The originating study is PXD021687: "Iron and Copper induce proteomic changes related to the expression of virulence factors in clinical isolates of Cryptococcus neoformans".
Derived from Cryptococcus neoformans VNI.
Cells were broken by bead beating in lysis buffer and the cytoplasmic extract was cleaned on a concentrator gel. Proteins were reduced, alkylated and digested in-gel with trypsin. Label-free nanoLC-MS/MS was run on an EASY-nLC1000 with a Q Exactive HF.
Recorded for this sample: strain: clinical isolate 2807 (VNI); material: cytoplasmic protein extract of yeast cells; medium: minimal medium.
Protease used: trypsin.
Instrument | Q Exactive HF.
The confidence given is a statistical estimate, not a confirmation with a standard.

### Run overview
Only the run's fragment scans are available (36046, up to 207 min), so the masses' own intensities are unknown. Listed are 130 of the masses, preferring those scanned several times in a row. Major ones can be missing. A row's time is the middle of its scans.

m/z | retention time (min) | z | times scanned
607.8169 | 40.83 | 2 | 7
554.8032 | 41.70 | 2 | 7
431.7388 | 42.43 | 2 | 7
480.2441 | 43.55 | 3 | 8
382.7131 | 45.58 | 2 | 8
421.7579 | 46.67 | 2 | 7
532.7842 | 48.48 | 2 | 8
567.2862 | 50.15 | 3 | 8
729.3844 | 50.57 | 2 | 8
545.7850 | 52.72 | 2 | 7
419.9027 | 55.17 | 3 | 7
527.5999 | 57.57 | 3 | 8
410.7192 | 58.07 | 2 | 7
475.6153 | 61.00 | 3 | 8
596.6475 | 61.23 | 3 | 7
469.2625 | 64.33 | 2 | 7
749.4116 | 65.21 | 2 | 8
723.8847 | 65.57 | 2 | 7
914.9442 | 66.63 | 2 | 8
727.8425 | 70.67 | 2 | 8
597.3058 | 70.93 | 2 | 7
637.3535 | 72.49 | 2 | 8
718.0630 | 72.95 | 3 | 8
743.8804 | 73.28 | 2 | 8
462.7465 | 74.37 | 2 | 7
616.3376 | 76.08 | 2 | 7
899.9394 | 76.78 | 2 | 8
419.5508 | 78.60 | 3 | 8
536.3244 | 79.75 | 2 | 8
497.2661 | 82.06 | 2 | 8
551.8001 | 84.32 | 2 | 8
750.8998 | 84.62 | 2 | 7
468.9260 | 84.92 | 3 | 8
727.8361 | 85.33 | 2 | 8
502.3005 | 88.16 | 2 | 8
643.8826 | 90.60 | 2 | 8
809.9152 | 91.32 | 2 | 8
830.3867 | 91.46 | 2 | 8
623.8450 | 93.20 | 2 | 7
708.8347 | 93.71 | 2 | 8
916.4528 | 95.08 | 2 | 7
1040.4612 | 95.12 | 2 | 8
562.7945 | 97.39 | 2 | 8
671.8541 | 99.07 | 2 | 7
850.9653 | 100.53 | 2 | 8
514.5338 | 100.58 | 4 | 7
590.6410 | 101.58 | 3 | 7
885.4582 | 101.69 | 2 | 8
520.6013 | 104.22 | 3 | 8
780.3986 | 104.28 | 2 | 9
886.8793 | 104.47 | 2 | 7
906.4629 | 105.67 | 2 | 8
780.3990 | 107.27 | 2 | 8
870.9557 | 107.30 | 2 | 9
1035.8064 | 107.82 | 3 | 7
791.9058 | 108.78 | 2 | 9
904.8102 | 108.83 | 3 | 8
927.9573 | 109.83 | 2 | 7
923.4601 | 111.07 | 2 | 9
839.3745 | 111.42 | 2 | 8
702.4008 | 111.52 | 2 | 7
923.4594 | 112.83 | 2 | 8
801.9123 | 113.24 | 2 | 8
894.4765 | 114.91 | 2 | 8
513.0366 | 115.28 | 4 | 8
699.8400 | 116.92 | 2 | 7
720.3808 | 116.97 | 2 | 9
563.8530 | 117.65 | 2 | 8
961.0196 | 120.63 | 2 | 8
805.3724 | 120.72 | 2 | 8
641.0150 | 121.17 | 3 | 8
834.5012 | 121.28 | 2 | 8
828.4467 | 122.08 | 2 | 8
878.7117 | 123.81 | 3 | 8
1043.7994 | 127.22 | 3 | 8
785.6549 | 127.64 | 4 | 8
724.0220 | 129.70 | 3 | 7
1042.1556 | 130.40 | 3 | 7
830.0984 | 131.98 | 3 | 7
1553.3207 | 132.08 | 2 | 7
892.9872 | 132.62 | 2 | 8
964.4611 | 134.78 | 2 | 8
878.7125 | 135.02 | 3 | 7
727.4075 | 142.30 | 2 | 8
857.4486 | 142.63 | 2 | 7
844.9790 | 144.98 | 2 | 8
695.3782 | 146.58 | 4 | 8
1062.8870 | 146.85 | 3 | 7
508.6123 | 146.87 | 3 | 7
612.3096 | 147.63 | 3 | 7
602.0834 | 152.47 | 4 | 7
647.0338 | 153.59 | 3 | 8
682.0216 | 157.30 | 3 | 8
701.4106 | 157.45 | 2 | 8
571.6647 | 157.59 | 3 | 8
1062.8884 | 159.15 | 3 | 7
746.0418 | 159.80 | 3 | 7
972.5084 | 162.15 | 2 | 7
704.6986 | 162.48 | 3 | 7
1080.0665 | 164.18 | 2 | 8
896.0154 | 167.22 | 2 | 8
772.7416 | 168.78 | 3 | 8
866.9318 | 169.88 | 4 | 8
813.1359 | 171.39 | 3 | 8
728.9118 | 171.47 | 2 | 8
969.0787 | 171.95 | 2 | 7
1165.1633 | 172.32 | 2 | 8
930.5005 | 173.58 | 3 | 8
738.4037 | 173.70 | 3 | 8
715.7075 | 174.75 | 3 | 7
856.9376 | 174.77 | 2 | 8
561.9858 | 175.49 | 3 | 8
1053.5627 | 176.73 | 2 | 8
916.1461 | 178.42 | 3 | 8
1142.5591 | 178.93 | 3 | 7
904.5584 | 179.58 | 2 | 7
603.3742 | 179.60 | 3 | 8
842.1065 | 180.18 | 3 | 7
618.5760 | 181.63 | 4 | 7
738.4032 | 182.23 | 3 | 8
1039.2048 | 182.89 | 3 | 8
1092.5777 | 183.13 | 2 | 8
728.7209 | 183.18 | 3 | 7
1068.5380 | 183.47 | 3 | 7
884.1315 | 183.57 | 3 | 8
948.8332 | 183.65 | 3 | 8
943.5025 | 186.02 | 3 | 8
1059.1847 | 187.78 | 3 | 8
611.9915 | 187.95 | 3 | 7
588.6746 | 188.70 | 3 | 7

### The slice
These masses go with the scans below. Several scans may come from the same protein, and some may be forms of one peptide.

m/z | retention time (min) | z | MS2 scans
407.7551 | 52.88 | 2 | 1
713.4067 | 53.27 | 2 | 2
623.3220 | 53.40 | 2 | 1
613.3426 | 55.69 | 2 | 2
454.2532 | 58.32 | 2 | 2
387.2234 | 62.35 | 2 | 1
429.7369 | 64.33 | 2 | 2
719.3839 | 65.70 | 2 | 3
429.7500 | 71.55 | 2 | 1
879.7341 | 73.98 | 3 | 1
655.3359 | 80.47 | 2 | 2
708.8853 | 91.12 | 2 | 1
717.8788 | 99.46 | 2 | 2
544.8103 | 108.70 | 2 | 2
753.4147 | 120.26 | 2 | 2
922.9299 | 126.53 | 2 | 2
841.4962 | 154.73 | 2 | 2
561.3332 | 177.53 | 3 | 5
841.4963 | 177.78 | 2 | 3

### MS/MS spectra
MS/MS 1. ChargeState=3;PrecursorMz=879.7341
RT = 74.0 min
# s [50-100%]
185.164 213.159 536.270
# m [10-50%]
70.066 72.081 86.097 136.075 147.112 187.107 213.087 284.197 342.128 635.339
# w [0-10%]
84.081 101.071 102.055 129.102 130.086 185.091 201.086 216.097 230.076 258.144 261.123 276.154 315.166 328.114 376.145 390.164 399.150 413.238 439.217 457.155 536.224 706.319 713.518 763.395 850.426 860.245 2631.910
Proposed sequence: LVAEYKDYEDPDEGYSQVPYEK (very high)
Protein: Leukotriene A-4 hydrolase/aminopeptidase (CNAG_02076, J9VNA2)
Peak assignments:
mz,ion
147.112,y1
276.154,y2
439.217,y3
536.270,y4
635.339,y5
763.395,y6
850.426,y7
706.319,y12++
213.159,b2
284.197,b3
413.238,b4
129.102,y1-H2O
130.086,y1-NH3
258.144,y2-H2O
185.164,a2
185.091,internal DP-CO
201.086,internal AE
213.087,internal DP
216.097,internal SQ
261.123,internal PY
315.166,internal SQV
328.114,internal DPD
342.128,internal EDP
390.164,internal PYE
399.150,internal PDEG
457.155,internal EDPD
70.066,immonium P
72.081,immonium V
84.081,immonium K-NH3
86.097,immonium L/I
101.071,immonium Q
102.055,immonium E
136.075,immonium Y

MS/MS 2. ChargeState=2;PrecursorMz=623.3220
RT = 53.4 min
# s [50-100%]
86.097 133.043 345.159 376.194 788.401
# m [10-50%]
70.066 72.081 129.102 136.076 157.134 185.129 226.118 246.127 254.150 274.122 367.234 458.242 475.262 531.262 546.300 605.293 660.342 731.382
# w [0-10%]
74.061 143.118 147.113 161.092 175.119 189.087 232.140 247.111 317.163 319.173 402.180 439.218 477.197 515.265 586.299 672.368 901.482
Proposed sequence: ALC(cam)LGANAVGSGR (very high)
Protein: L-lactate dehydrogenase (CNAG_03663, J9VGA2)
Peak assignments:
mz,ion
175.119,y1
232.140,y2
319.173,y3
376.194,y4
475.262,y5
546.300,y6
660.342,y7
731.382,y8
788.401,y9
901.482,y10
531.262,y11++
185.129,b2
345.159,b3
458.242,b4
515.265,b5
586.299,b6
157.134,a2
317.163,a3
246.127,internal LC(cam)-CO
274.122,internal LC(cam)
402.180,internal C(cam)LGA
72.081,immonium V
86.097,immonium L/I
133.043,immonium C(cam)

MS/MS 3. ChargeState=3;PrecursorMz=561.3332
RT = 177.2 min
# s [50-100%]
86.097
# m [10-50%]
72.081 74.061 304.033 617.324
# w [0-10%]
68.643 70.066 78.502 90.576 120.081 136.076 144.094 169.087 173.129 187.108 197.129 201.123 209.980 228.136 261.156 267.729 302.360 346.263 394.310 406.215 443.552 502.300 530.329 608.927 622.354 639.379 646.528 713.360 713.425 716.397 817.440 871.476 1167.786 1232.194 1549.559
Proposed sequence: LNLNAILLTVDAAVGGK (very high)
Protein: L-lactate dehydrogenase (CNAG_03663, J9VGA2)
Peak assignments:
mz,ion
74.061,y1++
261.156,y3
502.300,y6
617.324,y7
716.397,y8
817.440,y9
228.136,b2
639.379,b6
187.108,y2-NH3
622.354,b6-NH3
173.129,internal TV-CO
201.123,internal TV
72.081,immonium V
86.097,immonium L/I

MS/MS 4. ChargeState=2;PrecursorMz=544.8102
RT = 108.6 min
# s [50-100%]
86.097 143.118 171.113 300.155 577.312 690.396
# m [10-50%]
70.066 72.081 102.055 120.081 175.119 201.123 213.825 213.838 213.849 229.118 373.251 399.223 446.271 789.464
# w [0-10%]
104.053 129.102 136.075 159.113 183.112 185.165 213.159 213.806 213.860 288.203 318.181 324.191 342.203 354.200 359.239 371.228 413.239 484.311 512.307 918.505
Proposed sequence: GLEVLMSALR (very high)
Protein: Leukotriene A-4 hydrolase/aminopeptidase (CNAG_02076, J9VNA2)
Peak assignments:
mz,ion
175.119,y1
288.203,y2
359.239,y3
446.271,y4
577.312,y5
690.396,y6
789.464,y7
918.505,y8
171.113,b2
300.155,b3
399.223,b4
512.307,b5
143.118,a2
371.228,a4
484.311,a5
185.165,internal VL-CO
201.123,internal EV-CO
213.159,internal VL
229.118,internal EV
324.191,internal LEV-H2O
342.203,internal LEV
72.081,immonium V
86.097,immonium L/I
102.055,immonium E
104.053,immonium M

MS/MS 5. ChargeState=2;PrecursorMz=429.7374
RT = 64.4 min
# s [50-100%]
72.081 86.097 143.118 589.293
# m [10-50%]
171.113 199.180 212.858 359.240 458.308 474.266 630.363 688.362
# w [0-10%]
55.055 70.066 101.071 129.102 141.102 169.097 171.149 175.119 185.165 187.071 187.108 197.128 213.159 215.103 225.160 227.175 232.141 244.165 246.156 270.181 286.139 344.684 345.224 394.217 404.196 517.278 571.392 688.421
Proposed sequence: GLVDDLAR (very high)
Protein: Leukotriene A-4 hydrolase/aminopeptidase (CNAG_02076, J9VNA2)
Peak assignments:
mz,ion
175.119,y1
246.156,y2
359.240,y3
474.266,y4
589.293,y5
688.362,y6
344.684,y6++
171.113,b2
270.181,b3
143.118,a2
185.165,internal LV-CO
187.108,internal VD-CO
213.159,internal LV
215.103,internal VD
72.081,immonium V
86.097,immonium L/I

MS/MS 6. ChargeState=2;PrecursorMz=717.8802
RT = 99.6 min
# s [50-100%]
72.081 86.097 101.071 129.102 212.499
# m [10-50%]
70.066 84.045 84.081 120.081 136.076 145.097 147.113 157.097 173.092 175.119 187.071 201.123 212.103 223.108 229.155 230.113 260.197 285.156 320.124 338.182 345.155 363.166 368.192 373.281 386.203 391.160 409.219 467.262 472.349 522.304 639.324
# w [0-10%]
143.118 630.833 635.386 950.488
Proposed sequence: GVQTVEDAILAYR (very high)
Protein: L-lactate dehydrogenase (CNAG_03663, J9VGA2)
Peak assignments:
mz,ion
175.119,y1
338.182,y2
409.219,y3
522.304,y4
635.386,y5
950.488,y8
157.097,b2
285.156,b3
386.203,b4
630.833,y11-H2O++
368.192,b4-H2O
467.262,b5-H2O
129.102,a2
187.071,internal DA
201.123,internal TV
212.103,internal QT-H2O
230.113,internal QT
72.081,immonium V
84.045,immonium E-H2O
86.097,immonium L/I
101.071,immonium Q
136.076,immonium Y

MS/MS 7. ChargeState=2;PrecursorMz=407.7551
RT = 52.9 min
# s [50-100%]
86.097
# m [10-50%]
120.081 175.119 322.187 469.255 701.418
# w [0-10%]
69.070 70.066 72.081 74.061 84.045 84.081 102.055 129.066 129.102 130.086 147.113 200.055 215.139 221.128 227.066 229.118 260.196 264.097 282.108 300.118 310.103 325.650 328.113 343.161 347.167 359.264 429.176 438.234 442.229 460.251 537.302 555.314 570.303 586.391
Proposed sequence: VENLVIK (low)
Protein: ATP-binding cassette transporter (CNAG_02262, J9VQ78), if the peptide is right
Peak assignments:
mz,ion
147.113,y1
260.196,y2
359.264,y3
586.391,y5
229.118,b2
343.161,b3
555.314,b5
129.102,y1-H2O
130.086,y1-NH3
438.234,b4-H2O
537.302,b5-H2O
72.081,immonium V
84.045,immonium E-H2O
84.081,immonium K-NH3
86.097,immonium L/I
102.055,immonium E

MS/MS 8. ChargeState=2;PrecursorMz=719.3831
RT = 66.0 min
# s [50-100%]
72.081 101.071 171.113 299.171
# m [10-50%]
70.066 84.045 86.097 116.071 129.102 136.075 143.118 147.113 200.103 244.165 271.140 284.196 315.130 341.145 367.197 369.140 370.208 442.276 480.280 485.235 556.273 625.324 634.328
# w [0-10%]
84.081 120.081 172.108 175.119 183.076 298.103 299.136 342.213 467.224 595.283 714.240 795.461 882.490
Proposed sequence: VAQADASTTILGYK (very high)
Protein: L-lactate dehydrogenase (CNAG_03663, J9VGA2)
Peak assignments:
mz,ion
147.113,y1
367.197,y3
480.280,y4
795.461,y7
882.490,y8
634.328,y12++
171.113,b2
299.171,b3
370.208,b4
485.235,b5
556.273,b6
129.102,y1-H2O
625.324,y12-H2O++
467.224,b5-H2O
143.118,a2
342.213,a4
172.108,internal AQ-CO
200.103,internal AQ
271.140,internal AQA
284.196,internal ILG
315.130,internal QAD
72.081,immonium V
84.045,immonium Q-NH3
84.081,immonium K-NH3
86.097,immonium L/I
101.071,immonium Q
136.075,immonium Y

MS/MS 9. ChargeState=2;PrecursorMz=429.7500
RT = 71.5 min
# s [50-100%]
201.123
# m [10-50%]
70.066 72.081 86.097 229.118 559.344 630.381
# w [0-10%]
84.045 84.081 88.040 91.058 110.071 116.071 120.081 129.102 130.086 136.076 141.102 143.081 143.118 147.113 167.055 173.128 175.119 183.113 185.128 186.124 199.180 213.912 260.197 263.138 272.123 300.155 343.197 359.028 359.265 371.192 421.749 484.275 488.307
Proposed sequence: DLAAEVLK (very high)
Protein: L-lactate dehydrogenase (CNAG_03663, J9VGA2)
Peak assignments:
mz,ion
147.113,y1
260.197,y2
359.265,y3
488.307,y4
559.344,y5
630.381,y6
229.118,b2
300.155,b3
371.192,b4
129.102,y1-H2O
130.086,y1-NH3
88.040,a1
201.123,a2
343.197,a4
143.081,internal AA
185.128,internal LA
272.123,internal AAE
72.081,immonium V
84.045,immonium E-H2O
84.081,immonium K-NH3
86.097,immonium L/I

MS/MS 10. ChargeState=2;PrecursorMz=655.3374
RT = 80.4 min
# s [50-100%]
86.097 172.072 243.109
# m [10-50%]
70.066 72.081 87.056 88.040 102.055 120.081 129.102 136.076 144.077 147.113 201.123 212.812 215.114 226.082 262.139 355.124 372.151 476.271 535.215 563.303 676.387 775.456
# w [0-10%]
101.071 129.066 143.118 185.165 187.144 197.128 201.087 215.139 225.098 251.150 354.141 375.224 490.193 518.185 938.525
Proposed sequence: NGAEYVLSTLDK (very high)
Protein: NADH-quinone oxidoreductase subunit B 2 (CNAG_02266, J9VM62)
Peak assignments:
mz,ion
147.113,y1
262.139,y2
375.224,y3
476.271,y4
563.303,y5
676.387,y6
775.456,y7
938.525,y8
172.072,b2
243.109,b3
372.151,b4
535.215,b5
129.102,y1-H2O
225.098,b3-H2O
226.082,b3-NH3
354.141,b4-H2O
355.124,b4-NH3
518.185,b5-NH3
87.056,a1
144.077,a2
215.114,a3
101.071,internal GA-CO
129.066,internal GA
187.144,internal TL-CO
197.128,internal TL-H2O
201.087,internal AE
201.123,internal LS
215.139,internal TL
72.081,immonium V
86.097,immonium L/I
88.040,immonium D
102.055,immonium E
136.076,immonium Y

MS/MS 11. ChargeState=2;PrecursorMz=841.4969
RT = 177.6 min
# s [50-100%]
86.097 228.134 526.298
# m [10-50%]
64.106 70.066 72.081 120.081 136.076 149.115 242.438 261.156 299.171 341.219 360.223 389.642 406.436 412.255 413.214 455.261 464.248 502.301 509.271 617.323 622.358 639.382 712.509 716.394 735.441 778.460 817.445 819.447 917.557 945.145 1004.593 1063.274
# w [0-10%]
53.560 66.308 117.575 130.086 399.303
Same neutral mass as scan 3, in a different charge state and at about the same time. Shared peaks include that scan's b2, b6, y3, y6, y7, y8 and y9.
Proposed sequence: LNLNAILLTVDAAVGGK (very high)
Protein: L-lactate dehydrogenase (CNAG_03663, J9VGA2)
Peak assignments:
mz,ion
261.156,y3
360.223,y4
502.301,y6
617.323,y7
716.394,y8
817.445,y9
228.134,b2
341.219,b3
455.261,b4
526.298,b5
639.382,b6
130.086,y1-NH3
509.271,b5-NH3
622.358,b6-NH3
735.441,b7-NH3
299.171,internal LNA
412.255,internal LNAI
413.214,internal NLNA
72.081,immonium V
86.097,immonium L/I

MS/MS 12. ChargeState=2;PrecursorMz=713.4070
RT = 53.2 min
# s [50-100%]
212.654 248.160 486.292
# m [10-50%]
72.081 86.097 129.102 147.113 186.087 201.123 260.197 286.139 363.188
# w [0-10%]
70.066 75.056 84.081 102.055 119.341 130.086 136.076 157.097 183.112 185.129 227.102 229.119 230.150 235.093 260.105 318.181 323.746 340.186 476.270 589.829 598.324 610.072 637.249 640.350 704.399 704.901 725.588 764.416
Proposed sequence: unknown

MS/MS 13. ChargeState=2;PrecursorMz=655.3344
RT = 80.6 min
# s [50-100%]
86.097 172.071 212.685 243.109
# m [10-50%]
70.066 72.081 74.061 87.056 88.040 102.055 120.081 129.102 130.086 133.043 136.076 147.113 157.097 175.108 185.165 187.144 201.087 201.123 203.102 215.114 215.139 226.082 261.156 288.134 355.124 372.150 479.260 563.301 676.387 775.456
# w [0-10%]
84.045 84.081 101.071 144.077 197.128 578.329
Same precursor as scan 10 and at about the same time. Shared peaks include scan 10's b2, b3, b4, y1, y5, y6 and y7.
Proposed sequence: NGAEYVLSTLDK (very high)
Protein: NADH-quinone oxidoreductase subunit B 2 (CNAG_02266, J9VM62)
Peak assignments:
mz,ion
147.113,y1
563.301,y5
676.387,y6
775.456,y7
172.071,b2
243.109,b3
372.150,b4
129.102,y1-H2O
130.086,y1-NH3
226.082,b3-NH3
355.124,b4-NH3
87.056,a1
144.077,a2
215.114,a3
187.144,internal TL-CO
197.128,internal TL-H2O
201.087,internal AE
201.123,internal LS
215.139,internal TL
72.081,immonium V
74.061,immonium T
84.045,immonium E-H2O
84.081,immonium K-NH3
86.097,immonium L/I
88.040,immonium D
102.055,immonium E
136.076,immonium Y

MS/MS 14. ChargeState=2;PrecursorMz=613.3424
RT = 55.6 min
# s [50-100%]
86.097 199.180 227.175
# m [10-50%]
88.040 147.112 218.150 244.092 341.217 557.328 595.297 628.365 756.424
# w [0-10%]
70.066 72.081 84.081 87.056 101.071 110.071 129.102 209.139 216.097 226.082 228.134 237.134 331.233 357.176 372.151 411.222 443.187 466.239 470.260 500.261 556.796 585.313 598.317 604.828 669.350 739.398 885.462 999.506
Proposed sequence: LLNEQAPELAK (very high)
Protein: Leukotriene A-4 hydrolase/aminopeptidase (CNAG_02076, J9VNA2)
Peak assignments:
mz,ion
147.112,y1
218.150,y2
331.233,y3
557.328,y5
628.365,y6
756.424,y7
885.462,y8
999.506,y9
500.261,y9++
556.796,y10++
227.175,b2
341.217,b3
470.260,b4
598.317,b5
669.350,b6
129.102,y1-H2O
739.398,y7-NH3
199.180,a2
604.828,precursor-NH3++
216.097,internal NE-CO
226.082,internal NE-H2O
228.134,internal LN
244.092,internal NE
357.176,internal LNE
372.151,internal NEQ
411.222,internal APEL
443.187,internal NEQA
70.066,immonium P
84.081,immonium K-NH3
86.097,immonium L/I
87.056,immonium N
101.071,immonium Q

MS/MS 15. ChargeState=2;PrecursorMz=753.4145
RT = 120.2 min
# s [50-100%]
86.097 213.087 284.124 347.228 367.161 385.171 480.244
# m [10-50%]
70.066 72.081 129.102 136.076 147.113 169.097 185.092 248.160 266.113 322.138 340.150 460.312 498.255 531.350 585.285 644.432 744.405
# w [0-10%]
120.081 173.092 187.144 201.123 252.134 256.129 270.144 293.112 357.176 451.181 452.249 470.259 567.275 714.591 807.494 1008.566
Proposed sequence: DPATLSNYLAIVTK (very high)
Protein: Leukotriene A-4 hydrolase/aminopeptidase (CNAG_02076, J9VNA2)
Peak assignments:
mz,ion
147.113,y1
248.160,y2
347.228,y3
460.312,y4
531.350,y5
644.432,y6
807.494,y7
1008.566,y9
213.087,b2
284.124,b3
385.171,b4
498.255,b5
585.285,b6
129.102,y1-H2O
266.113,b3-H2O
367.161,b4-H2O
480.244,b5-H2O
567.275,b6-H2O
185.092,a2
256.129,a3
357.176,a4
470.259,a5
744.405,precursor-H2O++
169.097,internal PA
173.092,internal AT
201.123,internal LS
252.134,internal PAT-H2O
270.144,internal PAT
70.066,immonium P
72.081,immonium V
86.097,immonium L/I
136.076,immonium Y

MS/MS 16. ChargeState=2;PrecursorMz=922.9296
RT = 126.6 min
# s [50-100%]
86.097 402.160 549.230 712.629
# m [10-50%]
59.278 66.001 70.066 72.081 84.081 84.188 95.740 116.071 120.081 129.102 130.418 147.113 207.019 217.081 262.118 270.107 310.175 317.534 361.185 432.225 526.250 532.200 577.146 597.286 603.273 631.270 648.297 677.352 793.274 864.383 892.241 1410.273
Proposed sequence: DTANFVATAEDLASEYK (very high)
Protein: Leukotriene A-4 hydrolase/aminopeptidase (CNAG_02076, J9VNA2)
Peak assignments:
mz,ion
147.113,y1
310.175,y2
526.250,y4
597.286,y5
217.081,b2
402.160,b4
549.230,b5
648.297,b6
129.102,y1-H2O
270.107,b3-H2O
532.200,b5-NH3
631.270,b6-NH3
262.118,internal NF
361.185,internal NFV
432.225,internal ANFV
72.081,immonium V
84.081,immonium K-NH3
86.097,immonium L/I
120.081,immonium F

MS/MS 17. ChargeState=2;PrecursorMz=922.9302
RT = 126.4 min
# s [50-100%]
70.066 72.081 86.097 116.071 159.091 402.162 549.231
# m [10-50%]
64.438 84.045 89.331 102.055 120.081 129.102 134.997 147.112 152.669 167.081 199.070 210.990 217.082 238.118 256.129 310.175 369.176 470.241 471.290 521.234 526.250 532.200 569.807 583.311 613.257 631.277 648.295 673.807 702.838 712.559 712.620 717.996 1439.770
The same precursor as scan 16 and at about the same time. The peaks in common include scan 16's b2, b4, b5, b6, y1, y2 and y4.
Proposed sequence: DTANFVATAEDLASEYK (high)
Protein: Leukotriene A-4 hydrolase/aminopeptidase (CNAG_02076, J9VNA2)
Peak assignments:
mz,ion
147.112,y1
310.175,y2
526.250,y4
217.082,b2
402.162,b4
549.231,b5
648.295,b6
129.102,y1-H2O
199.070,b2-H2O
532.200,b5-NH3
631.277,b6-NH3
521.234,a5
72.081,immonium V
84.045,immonium E-H2O
86.097,immonium L/I
102.055,immonium E
120.081,immonium F

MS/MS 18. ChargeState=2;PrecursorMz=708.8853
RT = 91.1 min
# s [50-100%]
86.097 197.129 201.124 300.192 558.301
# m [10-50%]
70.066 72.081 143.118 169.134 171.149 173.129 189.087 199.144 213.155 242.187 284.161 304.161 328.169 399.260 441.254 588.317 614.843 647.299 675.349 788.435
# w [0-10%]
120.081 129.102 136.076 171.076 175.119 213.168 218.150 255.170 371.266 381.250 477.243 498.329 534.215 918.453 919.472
Proposed sequence: STLPVMISPAAMAK (very high)
Protein: L-lactate dehydrogenase (CNAG_03663, J9VGA2)
Peak assignments:
mz,ion
218.150,y2
588.317,y6
675.349,y7
788.435,y8
919.472,y9
558.301,y11++
614.843,y12++
189.087,b2
129.102,y1-H2O
201.124,y2-NH3
171.076,b2-H2O
284.161,b3-H2O
169.134,internal PV-CO
197.129,internal PV
328.169,internal PVM
441.254,internal LPVM
70.066,immonium P
72.081,immonium V
86.097,immonium L/I
Likely interfering peptide: TVVVVGTILDDER/2 at m/z 708.39, with y1 175.119, b3 300.192, y2 304.161, b4 399.260, b5 498.329, y4 534.215, y5 647.299, y8 918.453

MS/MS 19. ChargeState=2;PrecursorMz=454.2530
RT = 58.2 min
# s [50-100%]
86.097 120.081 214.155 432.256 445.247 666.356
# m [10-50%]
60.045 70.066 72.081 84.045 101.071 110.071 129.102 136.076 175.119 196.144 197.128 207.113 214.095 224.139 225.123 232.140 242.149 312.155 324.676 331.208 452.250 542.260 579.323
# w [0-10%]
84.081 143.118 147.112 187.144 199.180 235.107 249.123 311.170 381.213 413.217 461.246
Proposed sequence: QLSFTVGR (very high)
Protein: Leukotriene A-4 hydrolase/aminopeptidase (CNAG_02076, J9VNA2)
Peak assignments:
mz,ion
175.119,y1
232.140,y2
331.208,y3
432.256,y4
579.323,y5
666.356,y6
242.149,b2
324.676,y6-H2O++
224.139,b2-H2O
225.123,b2-NH3
311.170,b3-H2O
312.155,b3-NH3
101.071,a1
214.155,a2
445.247,precursor-H2O++
207.113,internal SF-CO
235.107,internal SF
249.123,internal FT
60.045,immonium S
72.081,immonium V
84.045,immonium Q-NH3
86.097,immonium L/I
120.081,immonium F

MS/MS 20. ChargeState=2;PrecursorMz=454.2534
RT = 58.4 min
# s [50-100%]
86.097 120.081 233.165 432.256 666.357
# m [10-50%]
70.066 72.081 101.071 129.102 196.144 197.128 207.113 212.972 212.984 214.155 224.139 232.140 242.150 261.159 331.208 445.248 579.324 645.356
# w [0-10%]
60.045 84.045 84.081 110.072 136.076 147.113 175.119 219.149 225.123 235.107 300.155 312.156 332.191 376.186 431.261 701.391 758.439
Same precursor as scan 19 and at about the same time. Shared peaks include scan 19's b2, y1, y2, y3, y4, y5 and y6.
Proposed sequence: QLSFTVGR (very high)
Protein: Leukotriene A-4 hydrolase/aminopeptidase (CNAG_02076, J9VNA2)
Peak assignments:
mz,ion
175.119,y1
232.140,y2
331.208,y3
432.256,y4
579.324,y5
666.357,y6
242.150,b2
224.139,b2-H2O
225.123,b2-NH3
312.156,b3-NH3
101.071,a1
214.155,a2
445.248,precursor-H2O++
207.113,internal SF-CO
235.107,internal SF
60.045,immonium S
72.081,immonium V
84.045,immonium Q-NH3
86.097,immonium L/I
120.081,immonium F

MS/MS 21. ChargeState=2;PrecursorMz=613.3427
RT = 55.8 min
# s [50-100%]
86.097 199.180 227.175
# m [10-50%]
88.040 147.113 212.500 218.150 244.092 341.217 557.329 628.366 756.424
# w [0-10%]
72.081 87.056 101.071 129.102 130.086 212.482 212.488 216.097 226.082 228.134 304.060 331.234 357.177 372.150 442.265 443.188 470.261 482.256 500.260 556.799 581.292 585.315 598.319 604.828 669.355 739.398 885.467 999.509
The same precursor as scan 14 and at about the same time. The peaks in common include that scan's y3, y5, y6, y7, y8, y9, y9++ and y10++.
Proposed sequence: LLNEQAPELAK (very high)
Protein: Leukotriene A-4 hydrolase/aminopeptidase (CNAG_02076, J9VNA2)
Peak assignments:
mz,ion
147.113,y1
218.150,y2
331.234,y3
557.329,y5
628.366,y6
756.424,y7
885.467,y8
999.509,y9
500.260,y9++
556.799,y10++
227.175,b2
341.217,b3
470.261,b4
598.319,b5
669.355,b6
129.102,y1-H2O
130.086,y1-NH3
442.265,y4-H2O
739.398,y7-NH3
581.292,b5-NH3
199.180,a2
604.828,precursor-NH3++
216.097,internal NE-CO
226.082,internal NE-H2O
228.134,internal LN
244.092,internal NE
357.177,internal LNE
372.150,internal NEQ
443.188,internal NEQA
86.097,immonium L/I
87.056,immonium N
101.071,immonium Q

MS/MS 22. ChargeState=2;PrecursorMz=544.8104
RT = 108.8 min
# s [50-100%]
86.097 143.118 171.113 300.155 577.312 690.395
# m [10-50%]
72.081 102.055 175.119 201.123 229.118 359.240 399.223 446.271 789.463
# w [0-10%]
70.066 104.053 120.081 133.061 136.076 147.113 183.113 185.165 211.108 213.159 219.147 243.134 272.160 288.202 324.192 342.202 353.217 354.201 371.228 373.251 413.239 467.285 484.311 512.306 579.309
Same precursor as scan 4 and at about the same time. Shared peaks include scan 4's b5, y1, y2, y3, y4, y5, y6 and y7.
Proposed sequence: GLEVLMSALR (very high)
Protein: Leukotriene A-4 hydrolase/aminopeptidase (CNAG_02076, J9VNA2)
Peak assignments:
mz,ion
175.119,y1
288.202,y2
359.240,y3
446.271,y4
577.312,y5
690.395,y6
789.463,y7
171.113,b2
300.155,b3
399.223,b4
512.306,b5
143.118,a2
272.160,a3
371.228,a4
484.311,a5
185.165,internal VL-CO
201.123,internal EV-CO
211.108,internal EV-H2O
213.159,internal VL
229.118,internal EV
243.134,internal LE
324.192,internal LEV-H2O
342.202,internal LEV
72.081,immonium V
86.097,immonium L/I
102.055,immonium E
104.053,immonium M

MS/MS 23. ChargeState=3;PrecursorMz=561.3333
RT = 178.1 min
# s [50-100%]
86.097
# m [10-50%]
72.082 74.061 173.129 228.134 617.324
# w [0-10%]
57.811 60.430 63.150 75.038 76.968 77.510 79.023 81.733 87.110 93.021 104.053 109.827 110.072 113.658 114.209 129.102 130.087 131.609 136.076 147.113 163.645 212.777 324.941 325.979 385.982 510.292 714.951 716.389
Same precursor as scan 3. Shared peaks include that scan's b2, y1++, y7 and y8.
Proposed sequence: LNLNAILLTVDAAVGGK (high)
Protein: L-lactate dehydrogenase (CNAG_03663, J9VGA2)
Peak assignments:
mz,ion
147.113,y1
74.061,y1++
617.324,y7
716.389,y8
228.134,b2
129.102,y1-H2O
130.087,y1-NH3
72.082,immonium V
86.097,immonium L/I

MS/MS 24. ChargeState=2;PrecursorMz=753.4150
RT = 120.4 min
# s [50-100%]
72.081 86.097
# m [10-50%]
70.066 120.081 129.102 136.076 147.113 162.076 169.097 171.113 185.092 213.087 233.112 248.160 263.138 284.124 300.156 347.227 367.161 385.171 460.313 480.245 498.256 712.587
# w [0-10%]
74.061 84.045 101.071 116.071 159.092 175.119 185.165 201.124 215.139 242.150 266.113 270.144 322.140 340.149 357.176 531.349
The same precursor as scan 15 and at about the same time. Recurring here: scan 15's b3, b4, b5, y1, y2, y3, y4 and y5.
Proposed sequence: DPATLSNYLAIVTK (very high)
Protein: Leukotriene A-4 hydrolase/aminopeptidase (CNAG_02076, J9VNA2)
Peak assignments:
mz,ion
147.113,y1
248.160,y2
347.227,y3
460.313,y4
531.349,y5
213.087,b2
284.124,b3
385.171,b4
498.256,b5
129.102,y1-H2O
266.113,b3-H2O
367.161,b4-H2O
480.245,b5-H2O
185.092,a2
357.176,a4
169.097,internal PA
201.124,internal LS
215.139,internal TL
270.144,internal PAT
70.066,immonium P
72.081,immonium V
74.061,immonium T
86.097,immonium L/I
136.076,immonium Y

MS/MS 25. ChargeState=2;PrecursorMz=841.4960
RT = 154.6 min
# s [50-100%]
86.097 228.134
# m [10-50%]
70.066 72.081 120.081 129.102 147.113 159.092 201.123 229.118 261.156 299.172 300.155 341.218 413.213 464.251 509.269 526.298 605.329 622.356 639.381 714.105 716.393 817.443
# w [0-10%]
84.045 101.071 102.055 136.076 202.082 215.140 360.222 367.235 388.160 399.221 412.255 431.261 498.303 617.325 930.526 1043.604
Same neutral mass as scan 3, at another charge, but 23 min earlier. Shared peaks include that scan's b2, b6, y3, y7, y8 and y9.
Proposed sequence: LNLNAILLTVDAAVGGK (very high)
Protein: L-lactate dehydrogenase (CNAG_03663, J9VGA2)
Peak assignments:
mz,ion
147.113,y1
261.156,y3
360.222,y4
431.261,y5
617.325,y7
716.393,y8
817.443,y9
930.526,y10
1043.604,y11
228.134,b2
341.218,b3
526.298,b5
639.381,b6
129.102,y1-H2O
509.269,b5-NH3
622.356,b6-NH3
498.303,a5
201.123,internal TV
215.140,internal LT
299.172,internal LNA
412.255,internal LNAI
413.213,internal NLNA
72.081,immonium V
86.097,immonium L/I

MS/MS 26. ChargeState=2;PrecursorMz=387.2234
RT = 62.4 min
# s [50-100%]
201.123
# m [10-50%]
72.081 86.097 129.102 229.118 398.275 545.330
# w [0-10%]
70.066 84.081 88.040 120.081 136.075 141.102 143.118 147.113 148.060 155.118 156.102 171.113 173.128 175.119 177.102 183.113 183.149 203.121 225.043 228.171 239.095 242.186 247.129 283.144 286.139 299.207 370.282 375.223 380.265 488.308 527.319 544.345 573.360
Proposed sequence: DLGLKVE (high)
Protein: Leukotriene A-4 hydrolase/aminopeptidase (CNAG_02076, J9VNA2)
Peak assignments:
mz,ion
148.060,y1
247.129,y2
375.223,y3
488.308,y4
545.330,y5
229.118,b2
286.139,b3
527.319,b5
88.040,a1
201.123,a2
143.118,internal LG-CO
171.113,internal LG
228.171,internal KV
242.186,internal LK
299.207,internal GLK
398.275,internal GLKV
72.081,immonium V
84.081,immonium K-NH3
86.097,immonium L/I

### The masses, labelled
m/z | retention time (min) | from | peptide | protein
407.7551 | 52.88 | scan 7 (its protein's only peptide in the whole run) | VENLVIK (uncertain) | ATP-binding cassette transporter (J9VQ78), if the peptide is right (rests on one peptide)
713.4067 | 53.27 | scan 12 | unassigned | -
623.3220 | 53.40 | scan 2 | ALC(cam)LGANAVGSGR | L-lactate dehydrogenase (J9VGA2)
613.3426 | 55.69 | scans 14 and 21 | LLNEQAPELAK | Leukotriene A-4 hydrolase/aminopeptidase (J9VNA2)
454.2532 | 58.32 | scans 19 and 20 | QLSFTVGR | Leukotriene A-4 hydrolase/aminopeptidase (J9VNA2)
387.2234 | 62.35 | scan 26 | DLGLKVE | Leukotriene A-4 hydrolase/aminopeptidase (J9VNA2)
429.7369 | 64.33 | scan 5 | GLVDDLAR | Leukotriene A-4 hydrolase/aminopeptidase (J9VNA2)
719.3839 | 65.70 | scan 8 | VAQADASTTILGYK | L-lactate dehydrogenase (J9VGA2)
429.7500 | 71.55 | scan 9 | DLAAEVLK | L-lactate dehydrogenase (J9VGA2)
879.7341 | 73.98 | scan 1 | LVAEYKDYEDPDEGYSQVPYEK | Leukotriene A-4 hydrolase/aminopeptidase (J9VNA2)
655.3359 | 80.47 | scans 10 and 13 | NGAEYVLSTLDK | NADH-quinone oxidoreductase subunit B 2 (J9VM62)
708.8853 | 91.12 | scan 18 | STLPVMISPAAMAK | L-lactate dehydrogenase (J9VGA2)
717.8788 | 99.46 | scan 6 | GVQTVEDAILAYR | L-lactate dehydrogenase (J9VGA2)
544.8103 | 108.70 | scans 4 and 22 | GLEVLMSALR | Leukotriene A-4 hydrolase/aminopeptidase (J9VNA2)
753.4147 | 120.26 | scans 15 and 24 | DPATLSNYLAIVTK | Leukotriene A-4 hydrolase/aminopeptidase (J9VNA2)
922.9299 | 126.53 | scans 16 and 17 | DTANFVATAEDLASEYK | Leukotriene A-4 hydrolase/aminopeptidase (J9VNA2)
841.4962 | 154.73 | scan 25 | LNLNAILLTVDAAVGGK | L-lactate dehydrogenase (J9VGA2)
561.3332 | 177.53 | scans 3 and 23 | LNLNAILLTVDAAVGGK | L-lactate dehydrogenase (J9VGA2)
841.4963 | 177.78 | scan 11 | LNLNAILLTVDAAVGGK | L-lactate dehydrogenase (J9VGA2)

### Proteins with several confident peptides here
- Scans 1, 4, 5, 14, 15, 16, 17, 19, 20, 21, 22, 24 and 26: 8 peptides of Leukotriene A-4 hydrolase/aminopeptidase (CNAG_02076, J9VNA2). These scans cover residues 17-30, 176-185, 252-268, 355-362, 364-371, 379-400, 595-605 and 626-632 of its 632 residues.
- Scans 2, 3, 6, 8, 9, 11, 18, 23 and 25: 6 peptides of L-lactate dehydrogenase (CNAG_03663, J9VGA2). These scans cover residues 261-288, 343-350, 355-371, 431-443 and 532-544 of its 593 residues.